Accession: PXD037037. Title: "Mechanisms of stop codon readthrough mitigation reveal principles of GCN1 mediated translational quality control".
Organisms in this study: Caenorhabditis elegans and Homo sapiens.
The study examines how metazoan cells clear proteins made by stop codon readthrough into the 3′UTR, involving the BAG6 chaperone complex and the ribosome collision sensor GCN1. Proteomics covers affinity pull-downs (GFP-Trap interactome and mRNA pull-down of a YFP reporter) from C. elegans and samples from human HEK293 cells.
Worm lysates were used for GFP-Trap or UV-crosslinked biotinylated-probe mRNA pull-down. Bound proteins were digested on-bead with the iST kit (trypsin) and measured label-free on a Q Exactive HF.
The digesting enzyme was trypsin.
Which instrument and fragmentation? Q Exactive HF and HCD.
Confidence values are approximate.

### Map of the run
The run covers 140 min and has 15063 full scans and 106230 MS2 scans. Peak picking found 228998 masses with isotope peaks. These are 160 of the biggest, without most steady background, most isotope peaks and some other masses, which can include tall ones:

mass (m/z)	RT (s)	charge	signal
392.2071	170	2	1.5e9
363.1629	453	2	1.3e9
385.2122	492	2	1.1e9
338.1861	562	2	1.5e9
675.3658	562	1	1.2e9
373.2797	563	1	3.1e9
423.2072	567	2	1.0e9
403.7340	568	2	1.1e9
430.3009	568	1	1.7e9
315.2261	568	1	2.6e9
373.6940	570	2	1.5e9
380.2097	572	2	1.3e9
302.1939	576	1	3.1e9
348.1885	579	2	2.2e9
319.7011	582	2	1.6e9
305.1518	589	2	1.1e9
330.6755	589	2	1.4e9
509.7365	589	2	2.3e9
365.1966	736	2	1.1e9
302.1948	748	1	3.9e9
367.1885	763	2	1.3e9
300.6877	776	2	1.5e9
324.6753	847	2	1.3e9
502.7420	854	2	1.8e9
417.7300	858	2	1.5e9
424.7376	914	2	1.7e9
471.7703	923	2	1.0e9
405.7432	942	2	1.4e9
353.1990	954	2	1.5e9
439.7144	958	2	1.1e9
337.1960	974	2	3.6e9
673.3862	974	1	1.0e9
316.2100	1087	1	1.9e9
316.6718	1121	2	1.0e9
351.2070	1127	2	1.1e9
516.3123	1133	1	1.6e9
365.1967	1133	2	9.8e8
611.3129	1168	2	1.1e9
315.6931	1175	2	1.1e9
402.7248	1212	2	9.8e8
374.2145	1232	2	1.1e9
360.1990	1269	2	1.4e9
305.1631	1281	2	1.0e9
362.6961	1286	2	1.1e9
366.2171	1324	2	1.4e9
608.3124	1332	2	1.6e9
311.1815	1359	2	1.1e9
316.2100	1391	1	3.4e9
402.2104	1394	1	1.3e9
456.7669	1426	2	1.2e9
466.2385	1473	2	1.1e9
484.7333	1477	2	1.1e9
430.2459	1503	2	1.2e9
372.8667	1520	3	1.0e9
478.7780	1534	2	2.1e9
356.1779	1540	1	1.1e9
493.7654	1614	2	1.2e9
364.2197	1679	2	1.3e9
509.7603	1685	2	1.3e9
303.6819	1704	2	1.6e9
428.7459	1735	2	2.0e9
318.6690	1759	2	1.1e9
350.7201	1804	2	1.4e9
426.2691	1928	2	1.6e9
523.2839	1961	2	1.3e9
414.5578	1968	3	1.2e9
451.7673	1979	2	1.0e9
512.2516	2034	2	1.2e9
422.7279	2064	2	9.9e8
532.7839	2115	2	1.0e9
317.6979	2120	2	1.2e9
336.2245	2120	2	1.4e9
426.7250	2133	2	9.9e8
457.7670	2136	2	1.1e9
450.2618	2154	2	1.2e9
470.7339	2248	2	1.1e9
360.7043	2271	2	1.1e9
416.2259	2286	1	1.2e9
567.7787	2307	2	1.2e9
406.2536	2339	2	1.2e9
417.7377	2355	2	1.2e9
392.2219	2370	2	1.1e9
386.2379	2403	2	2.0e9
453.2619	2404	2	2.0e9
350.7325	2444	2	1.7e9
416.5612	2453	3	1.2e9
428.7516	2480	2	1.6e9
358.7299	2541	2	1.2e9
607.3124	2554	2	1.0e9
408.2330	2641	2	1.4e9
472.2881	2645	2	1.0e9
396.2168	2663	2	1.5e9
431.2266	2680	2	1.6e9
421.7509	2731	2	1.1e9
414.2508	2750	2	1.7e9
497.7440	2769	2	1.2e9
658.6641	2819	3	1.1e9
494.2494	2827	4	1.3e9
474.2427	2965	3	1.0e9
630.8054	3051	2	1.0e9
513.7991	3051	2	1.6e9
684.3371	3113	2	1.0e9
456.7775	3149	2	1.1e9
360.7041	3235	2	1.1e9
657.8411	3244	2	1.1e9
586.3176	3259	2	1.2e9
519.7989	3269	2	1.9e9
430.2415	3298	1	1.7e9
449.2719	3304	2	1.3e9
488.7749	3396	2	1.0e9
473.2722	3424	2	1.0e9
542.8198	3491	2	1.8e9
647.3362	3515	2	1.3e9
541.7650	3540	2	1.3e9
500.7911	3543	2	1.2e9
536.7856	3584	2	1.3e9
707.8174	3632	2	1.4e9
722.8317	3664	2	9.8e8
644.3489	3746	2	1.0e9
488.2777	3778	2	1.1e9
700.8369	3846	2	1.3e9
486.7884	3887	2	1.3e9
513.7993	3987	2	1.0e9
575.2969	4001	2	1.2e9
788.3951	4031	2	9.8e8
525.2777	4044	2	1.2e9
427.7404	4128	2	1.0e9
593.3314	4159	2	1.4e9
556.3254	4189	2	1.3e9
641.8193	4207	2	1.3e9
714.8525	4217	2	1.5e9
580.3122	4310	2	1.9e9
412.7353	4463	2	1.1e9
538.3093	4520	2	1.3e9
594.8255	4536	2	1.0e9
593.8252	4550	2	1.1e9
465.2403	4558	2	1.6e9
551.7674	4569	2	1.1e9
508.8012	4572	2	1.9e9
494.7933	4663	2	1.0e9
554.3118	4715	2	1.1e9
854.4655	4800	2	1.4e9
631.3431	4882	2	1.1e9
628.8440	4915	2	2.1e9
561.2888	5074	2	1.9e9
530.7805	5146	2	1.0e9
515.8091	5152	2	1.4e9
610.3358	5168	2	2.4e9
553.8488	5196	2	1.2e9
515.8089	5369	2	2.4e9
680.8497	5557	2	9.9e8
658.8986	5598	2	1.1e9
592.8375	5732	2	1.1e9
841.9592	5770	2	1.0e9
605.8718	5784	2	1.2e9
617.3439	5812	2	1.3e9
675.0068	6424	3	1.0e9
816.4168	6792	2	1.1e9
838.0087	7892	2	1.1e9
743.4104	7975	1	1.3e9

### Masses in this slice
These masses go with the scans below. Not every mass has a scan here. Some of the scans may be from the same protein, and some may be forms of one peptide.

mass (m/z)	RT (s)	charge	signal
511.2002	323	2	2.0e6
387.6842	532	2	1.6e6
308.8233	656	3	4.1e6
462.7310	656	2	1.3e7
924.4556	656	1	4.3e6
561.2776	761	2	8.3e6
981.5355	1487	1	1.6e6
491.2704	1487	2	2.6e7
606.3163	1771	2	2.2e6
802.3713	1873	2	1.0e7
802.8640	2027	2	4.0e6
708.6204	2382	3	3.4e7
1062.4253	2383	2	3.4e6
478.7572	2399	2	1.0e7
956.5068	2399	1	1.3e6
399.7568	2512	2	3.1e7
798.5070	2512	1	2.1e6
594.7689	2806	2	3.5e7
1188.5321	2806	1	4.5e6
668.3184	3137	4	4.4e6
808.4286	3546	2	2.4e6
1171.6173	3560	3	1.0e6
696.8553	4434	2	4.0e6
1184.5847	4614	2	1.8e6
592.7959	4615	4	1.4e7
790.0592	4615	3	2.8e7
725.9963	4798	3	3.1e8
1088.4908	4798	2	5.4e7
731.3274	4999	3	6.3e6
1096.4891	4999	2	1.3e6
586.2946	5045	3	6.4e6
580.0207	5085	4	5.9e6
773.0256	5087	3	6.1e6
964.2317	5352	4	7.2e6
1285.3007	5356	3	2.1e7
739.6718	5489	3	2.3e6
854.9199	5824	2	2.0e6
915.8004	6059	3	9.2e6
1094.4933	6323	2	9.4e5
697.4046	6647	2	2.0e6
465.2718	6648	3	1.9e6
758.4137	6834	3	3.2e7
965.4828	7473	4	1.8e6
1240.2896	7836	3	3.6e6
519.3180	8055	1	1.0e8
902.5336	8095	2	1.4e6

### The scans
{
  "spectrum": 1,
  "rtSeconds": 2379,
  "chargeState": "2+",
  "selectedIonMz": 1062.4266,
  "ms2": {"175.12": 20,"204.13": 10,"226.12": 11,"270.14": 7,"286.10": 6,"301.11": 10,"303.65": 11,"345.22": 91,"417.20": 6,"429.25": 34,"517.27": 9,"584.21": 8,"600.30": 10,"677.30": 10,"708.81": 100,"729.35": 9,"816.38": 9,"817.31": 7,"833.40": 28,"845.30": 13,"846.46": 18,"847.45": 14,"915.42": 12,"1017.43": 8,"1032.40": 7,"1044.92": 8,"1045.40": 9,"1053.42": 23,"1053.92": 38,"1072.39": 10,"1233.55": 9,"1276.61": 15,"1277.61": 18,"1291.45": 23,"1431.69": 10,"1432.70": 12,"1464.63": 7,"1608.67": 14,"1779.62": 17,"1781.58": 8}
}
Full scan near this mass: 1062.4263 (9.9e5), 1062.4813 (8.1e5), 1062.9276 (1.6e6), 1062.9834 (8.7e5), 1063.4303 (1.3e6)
Leading candidate: (+42.01)-SNGYEDHMAEDC(+57.02)RGDIGR
Confidence: high
Annotated peaks: 175.12 is y(1) | 345.22 is y(3) | 517.27 is y(5) | 833.40 is y(7) | 708.81 is y(12)²⁺ | 301.11 is b(3) | 845.30 is b(7) | 1291.45 is b(11) | 1779.62 is b(15) | 816.38 is y(7)-NH3 | 817.31 is a(7) | 1053.42 is p-H2O²⁺ | 1053.92 is p-NH3²⁺

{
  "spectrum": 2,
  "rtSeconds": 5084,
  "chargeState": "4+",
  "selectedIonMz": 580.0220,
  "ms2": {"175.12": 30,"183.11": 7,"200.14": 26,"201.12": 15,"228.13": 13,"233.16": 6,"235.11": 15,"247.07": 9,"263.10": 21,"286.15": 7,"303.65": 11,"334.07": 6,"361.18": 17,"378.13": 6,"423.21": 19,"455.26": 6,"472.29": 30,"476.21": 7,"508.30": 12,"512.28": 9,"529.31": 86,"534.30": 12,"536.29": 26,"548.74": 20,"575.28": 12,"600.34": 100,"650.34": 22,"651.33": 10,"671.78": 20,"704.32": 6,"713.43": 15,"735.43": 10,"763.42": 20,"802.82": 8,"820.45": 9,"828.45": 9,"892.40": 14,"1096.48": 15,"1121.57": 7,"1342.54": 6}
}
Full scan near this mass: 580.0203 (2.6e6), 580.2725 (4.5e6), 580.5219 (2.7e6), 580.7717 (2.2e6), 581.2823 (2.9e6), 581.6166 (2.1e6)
Leading candidate: none found

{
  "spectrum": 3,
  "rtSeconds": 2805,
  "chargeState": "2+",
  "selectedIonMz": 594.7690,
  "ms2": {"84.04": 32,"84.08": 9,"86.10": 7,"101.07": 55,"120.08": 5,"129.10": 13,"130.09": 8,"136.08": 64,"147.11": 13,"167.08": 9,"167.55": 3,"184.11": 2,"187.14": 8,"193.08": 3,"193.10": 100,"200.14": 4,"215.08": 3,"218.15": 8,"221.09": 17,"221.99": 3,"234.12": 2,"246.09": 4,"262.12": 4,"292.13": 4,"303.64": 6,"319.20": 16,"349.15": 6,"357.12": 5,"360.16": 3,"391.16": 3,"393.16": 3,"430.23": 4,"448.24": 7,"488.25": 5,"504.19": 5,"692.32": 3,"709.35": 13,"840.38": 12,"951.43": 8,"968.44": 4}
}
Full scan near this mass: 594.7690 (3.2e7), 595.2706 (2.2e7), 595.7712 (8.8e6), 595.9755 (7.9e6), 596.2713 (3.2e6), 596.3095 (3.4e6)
Leading candidate: GYQMNFETAK
Confidence: very high
Annotated peaks: 147.11 is y(1) | 218.15 is y(2) | 319.20 is y(3) | 448.24 is y(4) | 709.35 is y(6) | 840.38 is y(7) | 968.44 is y(8) | 221.09 is b(2) | 349.15 is b(3) | 129.10 is y(1)-H2O | 130.09 is y(1)-NH3 | 200.14 is y(2)-H2O | 430.23 is y(4)-H2O | 692.32 is y(6)-NH3 | 951.43 is y(8)-NH3 | 193.10 is a(2) | 234.12 is internal NF-CO | 246.09 is internal MN | 262.12 is internal NF | 292.13 is internal YQ | 391.16 is internal NFE | 393.16 is internal MNF | 84.04 is immonium E-H2O | 84.08 is immonium K-NH3 | 101.07 is immonium Q | 120.08 is immonium F | 136.08 is immonium Y

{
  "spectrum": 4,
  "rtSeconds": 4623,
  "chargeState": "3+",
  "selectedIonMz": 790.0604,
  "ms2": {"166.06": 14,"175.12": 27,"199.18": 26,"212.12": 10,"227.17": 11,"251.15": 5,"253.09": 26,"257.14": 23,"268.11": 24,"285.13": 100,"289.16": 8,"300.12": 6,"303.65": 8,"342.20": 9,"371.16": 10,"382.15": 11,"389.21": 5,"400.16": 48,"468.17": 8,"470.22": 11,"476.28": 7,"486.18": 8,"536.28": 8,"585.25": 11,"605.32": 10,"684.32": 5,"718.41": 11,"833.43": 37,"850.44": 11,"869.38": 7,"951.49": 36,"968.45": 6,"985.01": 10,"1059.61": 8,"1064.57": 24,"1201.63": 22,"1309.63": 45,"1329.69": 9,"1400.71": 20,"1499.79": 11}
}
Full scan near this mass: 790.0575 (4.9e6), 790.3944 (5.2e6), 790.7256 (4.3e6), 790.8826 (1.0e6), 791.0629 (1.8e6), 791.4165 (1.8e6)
Leading candidate: FHDPDSAVVAQHLTNTVFVDR
Confidence: very high
Annotated peaks: 175.12 is y(1) | 389.21 is y(3) | 536.28 is y(4) | 850.44 is y(7) | 951.49 is y(8) | 1064.57 is y(9) | 1201.63 is y(10) | 1329.69 is y(11) | 1499.79 is y(13) | 985.01 is y(18)²⁺ | 285.13 is b(2) | 400.16 is b(3) | 869.38 is b(8) | 968.45 is b(9) | 382.15 is b(3)-H2O | 257.14 is a(2) | 251.15 is internal HL | 253.09 is internal HD | 300.12 is internal PDS | 371.16 is internal PDSA

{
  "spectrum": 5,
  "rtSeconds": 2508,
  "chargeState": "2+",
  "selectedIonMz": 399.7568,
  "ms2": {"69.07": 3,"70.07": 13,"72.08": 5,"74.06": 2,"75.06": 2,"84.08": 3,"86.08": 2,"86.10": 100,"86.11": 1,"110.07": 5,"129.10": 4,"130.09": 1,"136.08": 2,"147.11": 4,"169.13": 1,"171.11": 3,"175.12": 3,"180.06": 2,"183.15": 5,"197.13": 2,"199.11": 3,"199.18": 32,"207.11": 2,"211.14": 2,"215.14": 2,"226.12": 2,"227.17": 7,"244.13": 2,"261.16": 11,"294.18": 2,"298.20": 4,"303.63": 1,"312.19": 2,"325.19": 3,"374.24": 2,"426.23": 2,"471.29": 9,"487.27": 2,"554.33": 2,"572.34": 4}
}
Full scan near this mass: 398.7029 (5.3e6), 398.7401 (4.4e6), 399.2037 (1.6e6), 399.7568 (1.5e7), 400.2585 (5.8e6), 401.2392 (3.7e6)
Leading candidate: IITPLNK
Confidence: very high
Annotated peaks: 147.11 is y(1) | 261.16 is y(2) | 374.24 is y(3) | 471.29 is y(4) | 572.34 is y(5) | 227.17 is b(2) | 129.10 is y(1)-H2O | 130.09 is y(1)-NH3 | 244.13 is y(2)-NH3 | 554.33 is y(5)-H2O | 199.18 is a(2) | 171.11 is internal TP-CO | 183.15 is internal PL-CO | 197.13 is internal IT-H2O | 199.11 is internal TP | 211.14 is internal PL | 215.14 is internal IT | 294.18 is internal ITP-H2O | 312.19 is internal ITP | 325.19 is internal PLN | 426.23 is internal TPLN | 70.07 is immonium P | 74.06 is immonium T | 84.08 is immonium K-NH3 | 86.10 is immonium L/I

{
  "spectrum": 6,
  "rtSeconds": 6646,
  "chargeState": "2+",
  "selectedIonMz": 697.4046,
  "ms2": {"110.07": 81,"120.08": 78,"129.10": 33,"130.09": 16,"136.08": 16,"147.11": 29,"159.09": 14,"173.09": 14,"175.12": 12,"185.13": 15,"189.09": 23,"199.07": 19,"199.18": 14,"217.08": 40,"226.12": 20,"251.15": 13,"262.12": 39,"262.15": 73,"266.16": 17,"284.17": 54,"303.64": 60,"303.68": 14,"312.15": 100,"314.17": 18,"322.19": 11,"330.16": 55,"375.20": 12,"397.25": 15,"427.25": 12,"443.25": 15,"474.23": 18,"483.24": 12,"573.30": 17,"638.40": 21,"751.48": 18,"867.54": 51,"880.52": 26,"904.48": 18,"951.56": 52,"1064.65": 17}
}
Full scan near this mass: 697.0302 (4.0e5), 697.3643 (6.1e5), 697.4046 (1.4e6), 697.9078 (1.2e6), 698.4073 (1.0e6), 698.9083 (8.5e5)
Leading candidate: DTILAELLQIHK
Confidence: very high
Annotated peaks: 147.11 is y(1) | 284.17 is y(2) | 397.25 is y(3) | 638.40 is y(5) | 751.48 is y(6) | 880.52 is y(7) | 951.56 is y(8) | 1064.65 is y(9) | 217.08 is b(2) | 330.16 is b(3) | 443.25 is b(4) | 129.10 is y(1)-H2O | 130.09 is y(1)-NH3 | 266.16 is y(2)-H2O | 199.07 is b(2)-H2O | 312.15 is b(3)-H2O | 189.09 is a(2) | 185.13 is internal LA | 251.15 is internal IH | 314.17 is internal LAE | 427.25 is internal ILAE | 110.07 is immonium H

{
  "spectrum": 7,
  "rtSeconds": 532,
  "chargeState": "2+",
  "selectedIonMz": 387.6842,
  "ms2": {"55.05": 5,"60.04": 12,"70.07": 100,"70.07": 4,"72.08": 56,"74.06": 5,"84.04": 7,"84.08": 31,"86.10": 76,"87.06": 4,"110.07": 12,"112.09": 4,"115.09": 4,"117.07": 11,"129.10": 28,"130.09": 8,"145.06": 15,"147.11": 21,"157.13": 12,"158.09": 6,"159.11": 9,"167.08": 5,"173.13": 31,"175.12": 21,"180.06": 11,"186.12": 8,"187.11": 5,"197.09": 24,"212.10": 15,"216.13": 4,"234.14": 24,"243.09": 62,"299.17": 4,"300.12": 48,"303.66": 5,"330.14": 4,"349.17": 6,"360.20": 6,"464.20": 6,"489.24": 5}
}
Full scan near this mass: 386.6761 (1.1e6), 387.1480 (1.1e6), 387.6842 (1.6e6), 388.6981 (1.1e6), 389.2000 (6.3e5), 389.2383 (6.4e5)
Leading candidate: PNVDDSK
Confidence: high
Annotated peaks: 147.11 is y(1) | 234.14 is y(2) | 349.17 is y(3) | 464.20 is y(4) | 212.10 is b(2) | 129.10 is y(1)-H2O | 130.09 is y(1)-NH3 | 216.13 is y(2)-H2O | 60.04 is immonium S | 70.07 is immonium P | 72.08 is immonium V | 84.08 is immonium K-NH3 | 87.06 is immonium N

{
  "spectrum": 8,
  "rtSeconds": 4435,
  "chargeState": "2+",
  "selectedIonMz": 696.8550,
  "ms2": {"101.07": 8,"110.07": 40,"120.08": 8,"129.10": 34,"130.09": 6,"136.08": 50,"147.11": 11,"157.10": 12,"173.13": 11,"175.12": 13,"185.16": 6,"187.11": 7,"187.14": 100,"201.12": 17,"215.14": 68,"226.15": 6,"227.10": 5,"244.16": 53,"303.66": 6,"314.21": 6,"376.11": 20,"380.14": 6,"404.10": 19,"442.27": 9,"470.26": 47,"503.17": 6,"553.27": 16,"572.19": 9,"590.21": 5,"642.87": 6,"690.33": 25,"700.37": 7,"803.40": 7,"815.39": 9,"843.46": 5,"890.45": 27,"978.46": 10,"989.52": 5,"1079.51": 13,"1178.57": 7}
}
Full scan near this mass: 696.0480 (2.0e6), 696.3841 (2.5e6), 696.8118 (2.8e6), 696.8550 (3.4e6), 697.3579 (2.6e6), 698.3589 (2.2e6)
Leading candidate: TVLQMDELKC(+57.02)R
Confidence: high
Annotated peaks: 175.12 is y(1) | 201.12 is b(2) | 314.21 is b(3) | 173.13 is a(2) | 101.07 is immonium Q

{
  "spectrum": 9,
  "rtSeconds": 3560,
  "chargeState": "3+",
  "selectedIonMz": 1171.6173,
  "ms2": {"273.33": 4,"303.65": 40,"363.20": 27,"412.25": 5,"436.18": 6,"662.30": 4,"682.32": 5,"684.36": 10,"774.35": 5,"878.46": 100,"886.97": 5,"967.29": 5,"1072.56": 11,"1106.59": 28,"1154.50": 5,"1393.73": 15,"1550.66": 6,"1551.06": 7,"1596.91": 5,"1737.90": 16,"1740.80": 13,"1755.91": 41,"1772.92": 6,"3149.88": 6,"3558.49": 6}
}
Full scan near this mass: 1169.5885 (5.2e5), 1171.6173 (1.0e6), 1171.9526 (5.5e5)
Leading candidate: no reliable match

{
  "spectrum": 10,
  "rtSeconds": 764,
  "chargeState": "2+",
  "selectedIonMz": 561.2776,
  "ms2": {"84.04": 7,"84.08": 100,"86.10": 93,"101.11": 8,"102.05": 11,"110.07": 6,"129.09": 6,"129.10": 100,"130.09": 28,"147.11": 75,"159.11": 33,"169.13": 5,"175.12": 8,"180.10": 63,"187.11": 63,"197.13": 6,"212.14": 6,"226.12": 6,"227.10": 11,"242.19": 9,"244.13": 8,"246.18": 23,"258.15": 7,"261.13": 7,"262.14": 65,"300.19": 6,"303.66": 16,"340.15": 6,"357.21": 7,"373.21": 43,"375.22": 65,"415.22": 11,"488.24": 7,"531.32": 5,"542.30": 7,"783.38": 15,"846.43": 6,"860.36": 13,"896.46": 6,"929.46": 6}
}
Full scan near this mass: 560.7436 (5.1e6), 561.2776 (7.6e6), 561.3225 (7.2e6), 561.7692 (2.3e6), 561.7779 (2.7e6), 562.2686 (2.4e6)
Leading candidate: KM(+15.99)EADGVEVK
Confidence: very high
Annotated peaks: 147.11 is y(1) | 246.18 is y(2) | 375.22 is y(3) | 531.32 is y(5) | 129.10 is y(1)-H2O | 130.09 is y(1)-NH3 | 357.21 is y(3)-H2O | 212.14 is b(2)-CH4SO | 101.11 is a(1) | 84.04 is immonium E-H2O | 84.08 is immonium K-NH3 | 102.05 is immonium E

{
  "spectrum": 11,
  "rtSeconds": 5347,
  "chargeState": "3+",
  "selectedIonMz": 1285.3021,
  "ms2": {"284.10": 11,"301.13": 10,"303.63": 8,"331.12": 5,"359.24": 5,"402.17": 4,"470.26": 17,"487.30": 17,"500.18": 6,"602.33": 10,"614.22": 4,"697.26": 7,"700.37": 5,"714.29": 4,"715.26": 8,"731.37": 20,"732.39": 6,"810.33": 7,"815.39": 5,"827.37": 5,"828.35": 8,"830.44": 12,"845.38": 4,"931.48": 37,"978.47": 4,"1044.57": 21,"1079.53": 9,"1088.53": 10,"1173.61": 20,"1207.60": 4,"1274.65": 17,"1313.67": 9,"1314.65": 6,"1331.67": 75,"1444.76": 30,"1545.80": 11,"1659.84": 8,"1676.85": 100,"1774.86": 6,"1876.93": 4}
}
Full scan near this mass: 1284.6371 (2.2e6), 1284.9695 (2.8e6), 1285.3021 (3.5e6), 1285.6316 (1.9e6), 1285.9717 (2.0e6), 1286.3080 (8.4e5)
Leading candidate: YRWTEYGLTFTEKWNTDNTLGTEITVEDQLAR selected as M+3
Confidence: high
Annotated peaks: 359.24 is y(3) | 487.30 is y(4) | 602.33 is y(5) | 731.37 is y(6) | 830.44 is y(7) | 931.48 is y(8) | 1044.57 is y(9) | 1173.61 is y(10) | 1274.65 is y(11) | 1331.67 is y(12) | 1444.76 is y(13) | 1545.80 is y(14) | 1659.84 is y(15) | 1774.86 is y(16) | 1088.53 is y(19)²⁺ | 1313.67 is y(12)-H2O | 1314.65 is y(12)-NH3 | 1079.53 is y(19)-H2O²⁺ | 301.13 is internal WN | 331.12 is internal NTD | 402.17 is internal WNT

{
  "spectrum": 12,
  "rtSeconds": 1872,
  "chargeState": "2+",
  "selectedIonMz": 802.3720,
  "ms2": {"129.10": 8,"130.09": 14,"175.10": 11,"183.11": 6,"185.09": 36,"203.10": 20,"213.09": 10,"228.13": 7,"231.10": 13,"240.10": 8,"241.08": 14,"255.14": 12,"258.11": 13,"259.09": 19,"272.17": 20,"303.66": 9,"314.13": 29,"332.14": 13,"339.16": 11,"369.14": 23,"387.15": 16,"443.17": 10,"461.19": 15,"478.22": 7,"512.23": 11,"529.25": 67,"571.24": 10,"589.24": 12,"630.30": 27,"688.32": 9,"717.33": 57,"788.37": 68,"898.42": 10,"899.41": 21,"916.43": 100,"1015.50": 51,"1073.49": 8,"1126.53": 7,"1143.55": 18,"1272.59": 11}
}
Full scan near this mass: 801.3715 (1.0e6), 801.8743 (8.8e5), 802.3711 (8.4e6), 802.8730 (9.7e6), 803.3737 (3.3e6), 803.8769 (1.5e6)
Leading candidate: TTEEQVQASTPC(+57.02)PR
Confidence: very high
Annotated peaks: 272.17 is y(2) | 529.25 is y(4) | 630.30 is y(5) | 717.33 is y(6) | 788.37 is y(7) | 916.43 is y(8) | 1015.50 is y(9) | 1143.55 is y(10) | 1272.59 is y(11) | 203.10 is b(2) | 332.14 is b(3) | 461.19 is b(4) | 589.24 is b(5) | 688.32 is b(6) | 255.14 is y(2)-NH3 | 512.23 is y(4)-NH3 | 898.42 is y(8)-H2O | 899.41 is y(8)-NH3 | 1126.53 is y(10)-NH3 | 185.09 is b(2)-H2O | 314.13 is b(3)-H2O | 443.17 is b(4)-H2O | 571.24 is b(5)-H2O | 175.10 is a(2) | 213.09 is internal TE-H2O | 228.13 is internal QV | 231.10 is internal TE | 240.10 is internal EQ-H2O | 241.08 is internal EE-H2O | 258.11 is internal EQ | 259.09 is internal EE | 369.14 is internal EEQ-H2O | 387.15 is internal EEQ

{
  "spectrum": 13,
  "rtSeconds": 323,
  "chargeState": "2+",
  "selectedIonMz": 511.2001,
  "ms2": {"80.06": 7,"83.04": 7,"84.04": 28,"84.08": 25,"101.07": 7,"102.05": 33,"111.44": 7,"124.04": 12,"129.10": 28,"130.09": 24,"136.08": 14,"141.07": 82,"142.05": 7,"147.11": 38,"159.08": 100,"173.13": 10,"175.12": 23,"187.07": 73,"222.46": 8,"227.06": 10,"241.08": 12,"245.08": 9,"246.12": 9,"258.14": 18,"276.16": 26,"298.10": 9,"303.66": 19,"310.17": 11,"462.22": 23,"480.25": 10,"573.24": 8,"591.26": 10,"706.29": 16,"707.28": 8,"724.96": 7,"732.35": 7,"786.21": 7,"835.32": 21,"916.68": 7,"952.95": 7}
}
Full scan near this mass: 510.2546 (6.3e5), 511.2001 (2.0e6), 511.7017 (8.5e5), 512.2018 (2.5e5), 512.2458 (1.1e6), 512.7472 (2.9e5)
Leading candidate: GEEDEGEEK
Confidence: very high
Annotated peaks: 147.11 is y(1) | 276.16 is y(2) | 462.22 is y(4) | 591.26 is y(5) | 706.29 is y(6) | 835.32 is y(7) | 187.07 is b(2) | 129.10 is y(1)-H2O | 130.09 is y(1)-NH3 | 258.14 is y(2)-H2O | 298.10 is b(3)-H2O | 159.08 is a(2) | 227.06 is internal ED-H2O | 245.08 is internal ED | 84.04 is immonium E-H2O | 84.08 is immonium K-NH3 | 102.05 is immonium E

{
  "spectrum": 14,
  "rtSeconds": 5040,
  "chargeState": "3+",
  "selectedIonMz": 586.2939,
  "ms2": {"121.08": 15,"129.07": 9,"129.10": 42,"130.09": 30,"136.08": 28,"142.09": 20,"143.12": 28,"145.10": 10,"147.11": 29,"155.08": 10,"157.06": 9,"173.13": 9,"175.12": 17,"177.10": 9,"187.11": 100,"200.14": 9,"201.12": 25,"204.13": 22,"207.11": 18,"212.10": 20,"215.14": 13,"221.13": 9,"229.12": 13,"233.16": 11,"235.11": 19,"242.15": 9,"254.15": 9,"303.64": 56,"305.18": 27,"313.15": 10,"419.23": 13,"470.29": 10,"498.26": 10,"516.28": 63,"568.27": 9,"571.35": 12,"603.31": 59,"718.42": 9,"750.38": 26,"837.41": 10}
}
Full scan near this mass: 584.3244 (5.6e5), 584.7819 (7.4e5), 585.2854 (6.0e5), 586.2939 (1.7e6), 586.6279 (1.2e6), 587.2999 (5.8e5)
Leading candidate: GLK(+58.01)LTFDSSFSPNTGK
Confidence: low
Annotated peaks: 147.11 is y(1) | 204.13 is y(2) | 305.18 is y(3) | 419.23 is y(4) | 516.28 is y(5) | 603.31 is y(6) | 750.38 is y(7) | 837.41 is y(8) | 470.29 is b(4) | 571.35 is b(5) | 718.42 is b(6) | 129.10 is y(1)-H2O | 130.09 is y(1)-NH3 | 187.11 is y(2)-NH3 | 498.26 is y(5)-H2O | 143.12 is a(2) | 207.11 is internal SF-CO | 212.10 is internal PN | 215.14 is internal LT | 235.11 is internal SF | 313.15 is internal PNT

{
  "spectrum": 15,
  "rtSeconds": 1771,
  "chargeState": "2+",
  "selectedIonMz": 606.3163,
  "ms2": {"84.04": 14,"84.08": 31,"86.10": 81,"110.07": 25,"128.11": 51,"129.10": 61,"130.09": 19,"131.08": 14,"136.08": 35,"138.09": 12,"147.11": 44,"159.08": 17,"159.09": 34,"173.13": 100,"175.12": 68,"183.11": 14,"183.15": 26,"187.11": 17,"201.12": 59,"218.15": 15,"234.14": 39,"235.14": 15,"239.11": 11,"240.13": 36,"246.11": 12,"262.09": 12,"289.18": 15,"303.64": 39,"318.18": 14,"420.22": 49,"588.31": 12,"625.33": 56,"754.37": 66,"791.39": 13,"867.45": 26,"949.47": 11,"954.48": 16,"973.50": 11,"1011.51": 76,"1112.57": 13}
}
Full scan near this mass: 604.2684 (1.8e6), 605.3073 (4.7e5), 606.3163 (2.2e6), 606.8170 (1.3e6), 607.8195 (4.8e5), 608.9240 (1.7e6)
Leading candidate: VTGSLETK(+58.01)YR
Confidence: moderate
Annotated peaks: 175.12 is y(1) | 625.33 is y(4) | 754.37 is y(5) | 867.45 is y(6) | 954.48 is y(7) | 1011.51 is y(8) | 1112.57 is y(9) | 201.12 is b(2) | 183.11 is b(2)-H2O | 240.13 is b(3)-H2O | 173.13 is a(2) | 131.08 is internal TG-CO | 159.08 is internal TG | 246.11 is internal TGS | 84.04 is immonium E-H2O | 86.10 is immonium L/I | 136.08 is immonium Y

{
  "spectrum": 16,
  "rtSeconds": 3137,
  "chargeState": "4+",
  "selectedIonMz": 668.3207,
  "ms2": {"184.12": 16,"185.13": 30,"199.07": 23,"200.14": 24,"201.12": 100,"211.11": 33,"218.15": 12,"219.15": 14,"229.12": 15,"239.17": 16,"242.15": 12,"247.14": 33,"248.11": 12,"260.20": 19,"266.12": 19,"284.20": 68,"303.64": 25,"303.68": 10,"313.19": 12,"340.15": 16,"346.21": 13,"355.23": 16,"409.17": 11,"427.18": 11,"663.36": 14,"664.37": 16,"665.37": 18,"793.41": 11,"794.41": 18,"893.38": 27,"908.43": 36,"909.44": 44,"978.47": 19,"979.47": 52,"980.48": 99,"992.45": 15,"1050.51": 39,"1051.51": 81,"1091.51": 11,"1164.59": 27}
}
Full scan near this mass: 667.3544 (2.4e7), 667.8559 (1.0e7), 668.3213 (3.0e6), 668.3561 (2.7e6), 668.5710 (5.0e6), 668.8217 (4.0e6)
Leading candidate: unknown

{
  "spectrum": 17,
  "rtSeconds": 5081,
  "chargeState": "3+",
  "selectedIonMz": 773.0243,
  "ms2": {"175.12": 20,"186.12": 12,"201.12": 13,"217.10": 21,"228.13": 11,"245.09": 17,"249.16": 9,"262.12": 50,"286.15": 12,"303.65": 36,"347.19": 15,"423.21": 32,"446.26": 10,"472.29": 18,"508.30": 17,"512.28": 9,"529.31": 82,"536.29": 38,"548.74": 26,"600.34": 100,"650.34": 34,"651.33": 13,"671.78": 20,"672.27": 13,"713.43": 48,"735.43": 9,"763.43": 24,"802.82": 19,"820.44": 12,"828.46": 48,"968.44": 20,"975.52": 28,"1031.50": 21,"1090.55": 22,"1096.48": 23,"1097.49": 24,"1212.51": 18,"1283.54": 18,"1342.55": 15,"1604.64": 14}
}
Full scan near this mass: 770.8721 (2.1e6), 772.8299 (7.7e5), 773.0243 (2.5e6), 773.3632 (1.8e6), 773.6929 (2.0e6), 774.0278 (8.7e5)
Leading candidate: no reliable match

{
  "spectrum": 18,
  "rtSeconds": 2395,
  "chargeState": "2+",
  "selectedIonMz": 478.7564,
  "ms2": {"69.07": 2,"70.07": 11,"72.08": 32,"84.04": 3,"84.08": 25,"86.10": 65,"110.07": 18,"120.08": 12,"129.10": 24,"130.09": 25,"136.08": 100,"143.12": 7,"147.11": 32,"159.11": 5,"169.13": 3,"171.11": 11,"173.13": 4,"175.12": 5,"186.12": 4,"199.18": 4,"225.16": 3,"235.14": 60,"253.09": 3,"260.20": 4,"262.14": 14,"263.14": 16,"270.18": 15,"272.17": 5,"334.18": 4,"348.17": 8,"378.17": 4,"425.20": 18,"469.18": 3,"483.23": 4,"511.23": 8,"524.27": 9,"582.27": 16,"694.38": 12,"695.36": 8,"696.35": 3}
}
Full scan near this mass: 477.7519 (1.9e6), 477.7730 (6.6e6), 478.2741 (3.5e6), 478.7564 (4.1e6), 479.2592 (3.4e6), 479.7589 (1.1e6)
Leading candidate: YVGYVLDK
Confidence: high
Annotated peaks: 147.11 is y(1) | 262.14 is y(2) | 694.38 is y(6) | 263.14 is b(2) | 129.10 is y(1)-H2O | 130.09 is y(1)-NH3 | 235.14 is a(2) | 72.08 is immonium V | 84.08 is immonium K-NH3 | 86.10 is immonium L/I | 136.08 is immonium Y

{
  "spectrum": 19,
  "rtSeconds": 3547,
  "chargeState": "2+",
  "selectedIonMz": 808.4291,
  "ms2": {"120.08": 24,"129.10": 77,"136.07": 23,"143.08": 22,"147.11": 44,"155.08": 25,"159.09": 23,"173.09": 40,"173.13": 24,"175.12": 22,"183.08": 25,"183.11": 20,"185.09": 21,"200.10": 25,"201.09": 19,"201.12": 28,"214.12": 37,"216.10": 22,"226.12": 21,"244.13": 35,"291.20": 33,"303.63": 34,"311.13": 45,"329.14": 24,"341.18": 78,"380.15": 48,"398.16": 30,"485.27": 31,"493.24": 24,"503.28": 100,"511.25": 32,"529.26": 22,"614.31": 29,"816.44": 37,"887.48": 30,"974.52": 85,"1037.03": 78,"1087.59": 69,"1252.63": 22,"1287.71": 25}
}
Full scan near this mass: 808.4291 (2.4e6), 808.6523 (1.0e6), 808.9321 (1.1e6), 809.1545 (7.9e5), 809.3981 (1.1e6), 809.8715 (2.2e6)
Leading candidate: not identified

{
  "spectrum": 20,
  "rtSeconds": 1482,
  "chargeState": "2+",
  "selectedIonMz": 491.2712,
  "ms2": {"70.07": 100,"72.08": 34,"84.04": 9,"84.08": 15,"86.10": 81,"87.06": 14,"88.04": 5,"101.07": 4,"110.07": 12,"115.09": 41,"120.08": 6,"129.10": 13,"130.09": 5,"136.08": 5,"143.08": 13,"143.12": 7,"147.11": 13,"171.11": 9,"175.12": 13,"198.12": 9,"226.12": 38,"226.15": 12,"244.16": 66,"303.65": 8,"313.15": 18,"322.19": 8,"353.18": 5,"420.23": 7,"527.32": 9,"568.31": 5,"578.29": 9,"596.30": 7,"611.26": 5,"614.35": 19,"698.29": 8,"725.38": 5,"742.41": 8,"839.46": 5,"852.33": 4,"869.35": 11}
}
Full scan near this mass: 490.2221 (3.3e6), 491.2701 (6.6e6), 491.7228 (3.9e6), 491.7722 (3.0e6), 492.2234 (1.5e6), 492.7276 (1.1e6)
Leading candidate: AAPQSPSVPK
Confidence: very high
Annotated peaks: 147.11 is y(1) | 244.16 is y(2) | 527.32 is y(5) | 614.35 is y(6) | 742.41 is y(7) | 839.46 is y(8) | 420.23 is y(8)²⁺ | 143.08 is b(2) | 129.10 is y(1)-H2O | 130.09 is y(1)-NH3 | 226.15 is y(2)-H2O | 725.38 is y(7)-NH3 | 115.09 is a(2) | 198.12 is internal PQ-CO | 226.12 is internal PQ | 313.15 is internal PQS | 596.30 is internal PQSPSV | 70.07 is immonium P | 72.08 is immonium V | 84.04 is immonium Q-NH3 | 84.08 is immonium K-NH3 | 101.07 is immonium Q

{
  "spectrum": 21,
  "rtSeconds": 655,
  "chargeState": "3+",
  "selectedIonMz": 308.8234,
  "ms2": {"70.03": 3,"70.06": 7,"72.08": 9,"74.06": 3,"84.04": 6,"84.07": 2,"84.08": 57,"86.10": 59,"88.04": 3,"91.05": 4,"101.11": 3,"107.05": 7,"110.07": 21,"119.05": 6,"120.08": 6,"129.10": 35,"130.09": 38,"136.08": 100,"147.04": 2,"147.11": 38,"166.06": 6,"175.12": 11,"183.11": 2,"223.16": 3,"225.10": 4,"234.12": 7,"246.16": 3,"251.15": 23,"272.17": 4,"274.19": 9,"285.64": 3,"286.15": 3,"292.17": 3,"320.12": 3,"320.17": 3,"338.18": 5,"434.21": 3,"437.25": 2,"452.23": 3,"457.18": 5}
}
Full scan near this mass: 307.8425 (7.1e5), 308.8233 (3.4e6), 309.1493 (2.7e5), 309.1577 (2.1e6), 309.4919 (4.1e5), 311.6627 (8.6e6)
Leading candidate: LHSNYYK
Confidence: high
Annotated peaks: 147.11 is y(1) | 74.06 is y(1)²⁺ | 251.15 is b(2) | 338.18 is b(3) | 452.23 is b(4) | 129.10 is y(1)-H2O | 130.09 is y(1)-NH3 | 292.17 is y(2)-H2O | 320.17 is b(3)-H2O | 434.21 is b(4)-H2O | 223.16 is a(2) | 225.10 is internal HS | 84.08 is immonium K-NH3 | 86.10 is immonium L/I | 101.11 is immonium K | 110.07 is immonium H | 136.08 is immonium Y

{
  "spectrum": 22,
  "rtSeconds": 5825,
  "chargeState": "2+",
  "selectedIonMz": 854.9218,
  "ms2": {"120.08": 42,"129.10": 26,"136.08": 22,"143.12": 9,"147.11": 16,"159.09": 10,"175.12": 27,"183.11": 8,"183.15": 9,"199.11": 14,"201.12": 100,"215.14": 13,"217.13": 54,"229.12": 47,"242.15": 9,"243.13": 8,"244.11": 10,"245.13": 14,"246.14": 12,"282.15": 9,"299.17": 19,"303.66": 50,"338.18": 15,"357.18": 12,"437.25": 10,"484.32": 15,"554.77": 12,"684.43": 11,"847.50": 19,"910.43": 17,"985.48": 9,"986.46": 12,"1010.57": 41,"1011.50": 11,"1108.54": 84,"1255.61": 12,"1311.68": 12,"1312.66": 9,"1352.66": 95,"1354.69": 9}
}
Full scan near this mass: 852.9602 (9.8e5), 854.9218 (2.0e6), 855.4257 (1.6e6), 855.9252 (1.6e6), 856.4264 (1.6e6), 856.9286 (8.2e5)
Leading candidate: DLQPFPTC(+57.02)Q(+0.98)ALVYR
Confidence: high
Annotated peaks: 175.12 is y(1) | 338.18 is y(2) | 437.25 is y(3) | 1108.54 is y(9) | 554.77 is y(9)²⁺ | 1255.61 is y(10) | 1352.66 is y(11) | 229.12 is b(2) | 357.18 is b(3) | 201.12 is a(2) | 199.11 is internal PT | 217.13 is internal PF-CO | 242.15 is internal LQ | 245.13 is internal PF | 120.08 is immonium F | 136.08 is immonium Y

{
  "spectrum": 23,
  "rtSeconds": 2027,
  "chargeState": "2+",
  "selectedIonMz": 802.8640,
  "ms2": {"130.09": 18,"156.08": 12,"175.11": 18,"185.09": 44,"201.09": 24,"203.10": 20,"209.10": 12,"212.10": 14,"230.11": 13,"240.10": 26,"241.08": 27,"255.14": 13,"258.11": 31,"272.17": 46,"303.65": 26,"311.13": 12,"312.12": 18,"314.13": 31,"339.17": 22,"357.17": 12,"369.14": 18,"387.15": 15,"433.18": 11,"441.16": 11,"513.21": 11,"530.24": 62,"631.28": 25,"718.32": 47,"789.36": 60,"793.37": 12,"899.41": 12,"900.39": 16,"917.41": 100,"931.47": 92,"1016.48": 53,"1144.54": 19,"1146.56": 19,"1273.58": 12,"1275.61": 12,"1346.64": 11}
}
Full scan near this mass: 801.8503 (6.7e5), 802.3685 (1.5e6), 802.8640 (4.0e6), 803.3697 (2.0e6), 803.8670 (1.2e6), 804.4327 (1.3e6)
Leading candidate: no peptide assigned

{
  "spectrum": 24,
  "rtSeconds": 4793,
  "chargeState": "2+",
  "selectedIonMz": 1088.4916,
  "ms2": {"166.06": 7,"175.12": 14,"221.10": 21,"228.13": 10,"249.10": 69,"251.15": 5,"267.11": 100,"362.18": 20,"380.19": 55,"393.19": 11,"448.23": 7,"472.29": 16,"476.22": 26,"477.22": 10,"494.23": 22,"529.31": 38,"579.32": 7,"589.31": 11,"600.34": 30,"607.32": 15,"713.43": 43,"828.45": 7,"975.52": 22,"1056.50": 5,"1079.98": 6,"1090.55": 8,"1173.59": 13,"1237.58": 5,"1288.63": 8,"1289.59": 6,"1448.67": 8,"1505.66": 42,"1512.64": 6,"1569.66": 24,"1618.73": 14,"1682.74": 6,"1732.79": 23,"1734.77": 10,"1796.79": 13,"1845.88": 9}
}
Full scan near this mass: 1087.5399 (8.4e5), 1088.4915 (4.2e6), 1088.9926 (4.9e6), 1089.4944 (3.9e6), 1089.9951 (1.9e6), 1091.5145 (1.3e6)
Leading candidate: EHINLGC(+57.02)DM(+15.99)DFDIAGPSIR
Confidence: very high
Annotated peaks: 175.12 is y(1) | 472.29 is y(4) | 529.31 is y(5) | 600.34 is y(6) | 713.43 is y(7) | 828.45 is y(8) | 975.52 is y(9) | 1090.55 is y(10) | 1237.58 is y(11) | 1512.64 is y(13) | 1569.66 is y(14) | 1682.74 is y(15) | 1796.79 is y(16) | 267.11 is b(2) | 380.19 is b(3) | 494.23 is b(4) | 607.32 is b(5) | 1173.59 is y(11)-CH4SO | 1505.66 is y(14)-CH4SO | 1732.79 is y(16)-CH4SO | 1845.88 is y(17)-CH4SO | 249.10 is b(2)-H2O | 362.18 is b(3)-H2O | 476.22 is b(4)-H2O | 589.31 is b(5)-H2O | 579.32 is a(5) | 1079.98 is p-NH3²⁺ | 228.13 is internal IN | 251.15 is internal HI

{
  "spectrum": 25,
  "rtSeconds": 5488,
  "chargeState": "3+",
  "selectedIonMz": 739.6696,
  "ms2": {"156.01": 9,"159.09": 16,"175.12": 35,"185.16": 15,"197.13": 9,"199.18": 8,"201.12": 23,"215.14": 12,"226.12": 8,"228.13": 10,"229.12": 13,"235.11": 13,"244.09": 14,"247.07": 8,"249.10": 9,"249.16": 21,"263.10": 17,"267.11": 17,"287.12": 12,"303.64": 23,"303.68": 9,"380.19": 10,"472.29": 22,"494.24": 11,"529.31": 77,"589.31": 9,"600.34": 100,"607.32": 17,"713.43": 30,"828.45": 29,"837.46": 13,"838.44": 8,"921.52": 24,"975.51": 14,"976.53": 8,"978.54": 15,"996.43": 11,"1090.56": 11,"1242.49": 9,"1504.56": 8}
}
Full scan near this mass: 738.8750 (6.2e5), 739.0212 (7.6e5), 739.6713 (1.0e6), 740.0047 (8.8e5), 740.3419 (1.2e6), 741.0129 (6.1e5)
Compared with scan 24, this peptide measures about 41.02 Da heavier. Shared peaks include that scan's b(5), y(1), y(4), y(5), y(6), y(7), y(8) and y(10).
Leading candidate: EHINLGC(+57.02)D(+57.02)MDFDIAGPSIR
Confidence: moderate
Annotated peaks: 175.12 is y(1) | 472.29 is y(4) | 529.31 is y(5) | 600.34 is y(6) | 713.43 is y(7) | 828.45 is y(8) | 1090.56 is y(10) | 267.11 is b(2) | 380.19 is b(3) | 494.24 is b(4) | 607.32 is b(5) | 996.43 is b(8) | 1242.49 is b(10) | 1504.56 is b(12) | 228.13 is y(4)-NH3²⁺ | 249.10 is b(2)-H2O | 589.31 is b(5)-H2O | 201.12 is internal SI | 226.12 is internal AGP | 229.12 is internal DI | 235.11 is internal DF-CO | 247.07 is internal MD | 263.10 is internal DF

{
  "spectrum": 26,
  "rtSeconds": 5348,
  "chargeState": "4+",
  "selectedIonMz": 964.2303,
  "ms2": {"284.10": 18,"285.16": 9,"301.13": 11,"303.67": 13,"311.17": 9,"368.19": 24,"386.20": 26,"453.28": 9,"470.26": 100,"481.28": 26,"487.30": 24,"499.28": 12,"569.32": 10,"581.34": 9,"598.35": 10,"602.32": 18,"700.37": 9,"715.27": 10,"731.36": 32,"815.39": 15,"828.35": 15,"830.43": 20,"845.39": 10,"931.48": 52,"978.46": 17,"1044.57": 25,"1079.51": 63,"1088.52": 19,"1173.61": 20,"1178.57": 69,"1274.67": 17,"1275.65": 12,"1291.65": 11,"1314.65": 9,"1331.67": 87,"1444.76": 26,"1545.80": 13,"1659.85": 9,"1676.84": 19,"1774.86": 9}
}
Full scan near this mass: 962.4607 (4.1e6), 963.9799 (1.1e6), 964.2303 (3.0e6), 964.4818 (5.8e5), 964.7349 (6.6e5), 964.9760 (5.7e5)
Leading candidate: YRWTEYGLTFTEKWNTDNTLGTEITVEDQLAR selected as M+3
Confidence: high
Annotated peaks: 487.30 is y(4) | 602.32 is y(5) | 731.36 is y(6) | 830.43 is y(7) | 931.48 is y(8) | 1044.57 is y(9) | 1173.61 is y(10) | 1331.67 is y(12) | 1444.76 is y(13) | 1545.80 is y(14) | 1659.85 is y(15) | 1774.86 is y(16) | 1088.52 is y(19)²⁺ | 1314.65 is y(12)-NH3 | 301.13 is internal WN | 386.20 is internal NTLG

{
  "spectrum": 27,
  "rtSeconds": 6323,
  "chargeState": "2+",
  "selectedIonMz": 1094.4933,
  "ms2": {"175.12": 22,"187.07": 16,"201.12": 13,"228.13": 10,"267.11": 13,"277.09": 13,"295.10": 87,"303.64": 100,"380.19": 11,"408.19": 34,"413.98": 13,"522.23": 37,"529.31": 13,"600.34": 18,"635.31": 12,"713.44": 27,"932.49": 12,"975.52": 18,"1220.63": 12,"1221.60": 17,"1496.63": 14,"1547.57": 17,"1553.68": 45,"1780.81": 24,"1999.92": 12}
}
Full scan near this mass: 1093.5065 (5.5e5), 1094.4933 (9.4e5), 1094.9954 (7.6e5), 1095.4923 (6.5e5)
Relative to scan 24, the neutral mass is about 12.00 Da heavier. Recurring here: scan 24's y(1), y(5), y(6), y(7) and y(9).
Leading candidate: (+27.99)-EHINLGC(+57.02)DMDFDIAGPSIR
Confidence: high
Annotated peaks: 175.12 is y(1) | 529.31 is y(5) | 600.34 is y(6) | 713.44 is y(7) | 975.52 is y(9) | 1221.60 is y(11) | 1496.63 is y(13) | 1553.68 is y(14) | 1780.81 is y(16) | 295.10 is b(2) | 408.19 is b(3) | 522.23 is b(4) | 635.31 is b(5) | 277.09 is b(2)-H2O | 267.11 is a(2) | 380.19 is a(3) | 201.12 is internal SI | 228.13 is internal IN

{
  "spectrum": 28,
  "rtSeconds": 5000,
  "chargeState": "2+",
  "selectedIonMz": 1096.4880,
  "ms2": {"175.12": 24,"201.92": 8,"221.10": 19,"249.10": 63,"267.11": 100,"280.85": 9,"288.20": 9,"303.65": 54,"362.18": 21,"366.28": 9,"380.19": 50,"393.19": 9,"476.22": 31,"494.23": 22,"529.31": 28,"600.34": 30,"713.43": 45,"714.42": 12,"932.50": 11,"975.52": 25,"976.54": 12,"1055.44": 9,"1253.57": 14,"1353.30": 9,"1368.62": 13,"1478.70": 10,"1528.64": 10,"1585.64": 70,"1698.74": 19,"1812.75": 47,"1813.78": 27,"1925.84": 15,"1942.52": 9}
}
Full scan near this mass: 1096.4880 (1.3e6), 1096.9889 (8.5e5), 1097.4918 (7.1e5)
Relative to scan 27, this peptide measures about 3.99 Da heavier. Recurring here: that scan's y(1), y(5), y(6), y(7) and y(9).
Leading candidate: EHINLGC(+57.02)DM(+31.99)DFDIAGPSIR
Confidence: high
Annotated peaks: 175.12 is y(1) | 288.20 is y(2) | 529.31 is y(5) | 600.34 is y(6) | 713.43 is y(7) | 975.52 is y(9) | 1253.57 is y(11) | 1368.62 is y(12) | 1528.64 is y(13) | 1585.64 is y(14) | 1698.74 is y(15) | 1925.84 is y(17) | 267.11 is b(2) | 380.19 is b(3) | 494.23 is b(4) | 249.10 is b(2)-H2O | 362.18 is b(3)-H2O | 476.22 is b(4)-H2O

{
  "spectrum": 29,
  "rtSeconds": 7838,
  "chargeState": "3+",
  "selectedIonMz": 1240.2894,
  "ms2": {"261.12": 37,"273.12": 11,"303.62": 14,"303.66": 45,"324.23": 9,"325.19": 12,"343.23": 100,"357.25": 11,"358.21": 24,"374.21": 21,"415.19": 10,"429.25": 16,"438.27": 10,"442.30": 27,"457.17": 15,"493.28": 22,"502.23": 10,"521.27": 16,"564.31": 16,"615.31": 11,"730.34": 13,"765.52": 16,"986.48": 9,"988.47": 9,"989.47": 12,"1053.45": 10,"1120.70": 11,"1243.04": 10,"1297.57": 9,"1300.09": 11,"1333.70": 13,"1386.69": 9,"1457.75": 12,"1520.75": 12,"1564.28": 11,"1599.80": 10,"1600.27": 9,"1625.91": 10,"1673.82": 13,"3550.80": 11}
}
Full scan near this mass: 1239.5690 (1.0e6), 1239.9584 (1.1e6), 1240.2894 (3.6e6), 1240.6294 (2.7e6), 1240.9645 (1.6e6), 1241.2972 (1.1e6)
Leading candidate: not identified

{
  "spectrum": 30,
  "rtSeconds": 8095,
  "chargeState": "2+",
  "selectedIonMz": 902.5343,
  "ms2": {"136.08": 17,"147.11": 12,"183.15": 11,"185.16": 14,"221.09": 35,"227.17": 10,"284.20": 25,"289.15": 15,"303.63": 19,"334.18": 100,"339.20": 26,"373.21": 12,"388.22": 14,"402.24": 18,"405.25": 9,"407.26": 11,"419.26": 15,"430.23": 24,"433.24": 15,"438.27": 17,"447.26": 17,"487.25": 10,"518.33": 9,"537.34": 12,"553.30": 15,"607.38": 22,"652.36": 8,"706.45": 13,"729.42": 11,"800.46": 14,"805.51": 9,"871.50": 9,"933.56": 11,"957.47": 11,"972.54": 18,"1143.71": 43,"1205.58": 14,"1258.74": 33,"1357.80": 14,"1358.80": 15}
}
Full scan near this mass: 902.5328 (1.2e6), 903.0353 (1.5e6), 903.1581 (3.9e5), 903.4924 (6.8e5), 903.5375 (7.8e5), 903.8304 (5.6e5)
Leading candidate: YGILVDPIQVVSLFLK
Confidence: very high
Annotated peaks: 147.11 is y(1) | 407.26 is y(3) | 607.38 is y(5) | 706.45 is y(6) | 805.51 is y(7) | 1143.71 is y(10) | 1258.74 is y(11) | 1357.80 is y(12) | 221.09 is b(2) | 334.18 is b(3) | 447.26 is b(4) | 871.50 is b(8) | 419.26 is a(4) | 227.17 is internal IL | 284.20 is internal GIL | 339.20 is internal PIQ | 438.27 is internal PIQV | 537.34 is internal PIQVV | 136.08 is immonium Y | 1358.80 is y(12) 13C

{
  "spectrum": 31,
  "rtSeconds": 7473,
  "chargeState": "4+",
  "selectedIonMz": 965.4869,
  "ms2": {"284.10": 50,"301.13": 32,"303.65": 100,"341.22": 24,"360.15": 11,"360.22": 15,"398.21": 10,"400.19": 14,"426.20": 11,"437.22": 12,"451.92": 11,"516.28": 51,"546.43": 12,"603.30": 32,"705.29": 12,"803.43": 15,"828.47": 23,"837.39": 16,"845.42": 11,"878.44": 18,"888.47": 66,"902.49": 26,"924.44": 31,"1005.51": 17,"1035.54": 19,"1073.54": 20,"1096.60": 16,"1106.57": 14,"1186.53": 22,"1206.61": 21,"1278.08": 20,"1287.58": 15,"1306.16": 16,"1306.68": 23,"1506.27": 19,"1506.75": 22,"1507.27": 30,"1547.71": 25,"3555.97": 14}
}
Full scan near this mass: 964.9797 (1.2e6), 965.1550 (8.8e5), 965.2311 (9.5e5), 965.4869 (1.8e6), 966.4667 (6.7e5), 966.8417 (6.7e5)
Leading candidate: WNTDNTLGTEITVEDQLARGLKLTFDSSFSPNTGK selected as M+3
Confidence: high
Other candidates: WNTDN(+0.98)TLGTEITVEDQLARGLKLTFDSSFSPNTGK selected as M+2 (very low)
A deamidated peptide is hard to tell from a heavier isotope of the unmodified one.
Annotated peaks (best match): 516.28 is y(5) | 603.30 is y(6) | 924.44 is y(9) | 1186.53 is y(11) | 1287.58 is y(12) | 1306.16 is y(24)²⁺ | 1506.27 is y(28)²⁺ | 301.13 is b(2) | 284.10 is b(2)-NH3

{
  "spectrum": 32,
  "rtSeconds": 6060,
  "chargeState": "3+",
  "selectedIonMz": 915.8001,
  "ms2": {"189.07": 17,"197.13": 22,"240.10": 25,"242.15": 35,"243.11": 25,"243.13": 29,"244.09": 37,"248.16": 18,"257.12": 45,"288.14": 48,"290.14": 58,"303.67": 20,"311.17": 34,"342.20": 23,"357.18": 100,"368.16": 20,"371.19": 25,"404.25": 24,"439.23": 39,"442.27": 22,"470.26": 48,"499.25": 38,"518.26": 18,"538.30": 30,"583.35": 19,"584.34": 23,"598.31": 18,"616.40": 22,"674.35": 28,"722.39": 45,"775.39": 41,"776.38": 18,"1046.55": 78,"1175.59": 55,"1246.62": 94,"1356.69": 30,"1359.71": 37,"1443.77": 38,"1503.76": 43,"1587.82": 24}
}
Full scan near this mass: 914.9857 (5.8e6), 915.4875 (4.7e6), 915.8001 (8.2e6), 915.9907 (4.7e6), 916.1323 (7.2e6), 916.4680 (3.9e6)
Leading candidate: unassigned

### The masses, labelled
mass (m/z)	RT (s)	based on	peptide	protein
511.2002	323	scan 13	GEEDEGEEK	ZNF771
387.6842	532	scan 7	PNVDDSK	PRDX2
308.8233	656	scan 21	LHSNYYK	UQCC2
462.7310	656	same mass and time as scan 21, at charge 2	LHSNYYK	UQCC2
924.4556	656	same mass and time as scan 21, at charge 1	LHSNYYK	UQCC2
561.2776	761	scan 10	KM(+15.99)EADGVEVK	IK
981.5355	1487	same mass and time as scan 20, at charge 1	AAPQSPSVPK	NUP155
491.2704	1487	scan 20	AAPQSPSVPK	NUP155
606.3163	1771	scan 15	VTGSLETK(+58.01)YR (uncertain)	VDAC1, if the peptide is right
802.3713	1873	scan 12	TTEEQVQASTPC(+57.02)PR	BOP1
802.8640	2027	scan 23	unknown	-
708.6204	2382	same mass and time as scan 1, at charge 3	(+42.01)-SNGYEDHMAEDC(+57.02)RGDIGR	ELAVL1
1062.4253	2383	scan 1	(+42.01)-SNGYEDHMAEDC(+57.02)RGDIGR	ELAVL1
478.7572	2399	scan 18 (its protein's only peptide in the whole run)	YVGYVLDK	CDX1 (rests on one peptide)
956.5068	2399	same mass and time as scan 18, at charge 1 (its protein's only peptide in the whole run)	YVGYVLDK	CDX1 (rests on one peptide)
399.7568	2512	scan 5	IITPLNK	NUP155
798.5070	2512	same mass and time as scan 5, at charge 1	IITPLNK	NUP155
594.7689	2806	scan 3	GYQMNFETAK	VDAC1
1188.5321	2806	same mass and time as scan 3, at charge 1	GYQMNFETAK	VDAC1
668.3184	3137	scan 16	unknown	-
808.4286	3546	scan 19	unknown	-
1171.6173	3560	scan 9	unknown	-
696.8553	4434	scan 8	TVLQMDELKC(+57.02)R	MTREX
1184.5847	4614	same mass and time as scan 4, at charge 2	FHDPDSAVVAQHLTNTVFVDR	SRSF11
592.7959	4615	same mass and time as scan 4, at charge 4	FHDPDSAVVAQHLTNTVFVDR	SRSF11
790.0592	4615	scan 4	FHDPDSAVVAQHLTNTVFVDR	SRSF11
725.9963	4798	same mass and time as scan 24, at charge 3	EHINLGC(+57.02)DM(+15.99)DFDIAGPSIR	VDAC1
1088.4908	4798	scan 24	EHINLGC(+57.02)DM(+15.99)DFDIAGPSIR	VDAC1
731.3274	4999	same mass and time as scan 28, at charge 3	EHINLGC(+57.02)DM(+31.99)DFDIAGPSIR	VDAC1
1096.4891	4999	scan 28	EHINLGC(+57.02)DM(+31.99)DFDIAGPSIR	VDAC1
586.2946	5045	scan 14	GLK(+58.01)LTFDSSFSPNTGK (only a guess)	VDAC1, if the peptide is right
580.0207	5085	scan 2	unknown	-
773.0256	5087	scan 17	unknown	-
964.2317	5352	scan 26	YRWTEYGLTFTEKWNTDNTLGTEITVEDQLAR selected as M+3	VDAC1
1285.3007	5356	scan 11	YRWTEYGLTFTEKWNTDNTLGTEITVEDQLAR selected as M+3	VDAC1
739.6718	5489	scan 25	EHINLGC(+57.02)D(+57.02)MDFDIAGPSIR (uncertain)	VDAC1, if the peptide is right
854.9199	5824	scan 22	DLQPFPTC(+57.02)Q(+0.98)ALVYR	BOP1
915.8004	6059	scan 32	unknown	-
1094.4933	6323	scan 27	(+27.99)-EHINLGC(+57.02)DMDFDIAGPSIR	VDAC1
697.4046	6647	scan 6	DTILAELLQIHK	ATRX
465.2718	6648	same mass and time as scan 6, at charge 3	DTILAELLQIHK	ATRX
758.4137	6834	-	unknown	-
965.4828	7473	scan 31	WNTDNTLGTEITVEDQLARGLKLTFDSSFSPNTGK selected as M+3	VDAC1
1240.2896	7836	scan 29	unknown	-
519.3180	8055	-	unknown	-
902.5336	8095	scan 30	YGILVDPIQVVSLFLK	DGAT1

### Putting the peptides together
- Scans 3, 11, 24, 26, 27, 28 and 31: 4 peptides of Non-selective voltage-gated ion channel VDAC1 (VDAC1, P21796, Homo sapiens). These scans cover residues 62-109, 121-139 and 152-161 of its 283 residues. Scans 14, 15 and 25 may belong here too.
- Scans 5 and 20: 2 peptides of Nuclear pore complex protein Nup155 (NUP155, O75694, Homo sapiens). These scans cover residues 472-478 and 988-997 of its 1391 residues.
- Scans 12 and 22: 2 peptides of Ribosome biogenesis protein BOP1 (BOP1, Q14137, Homo sapiens). These scans cover residues 97-110 and 397-410 of its 746 residues.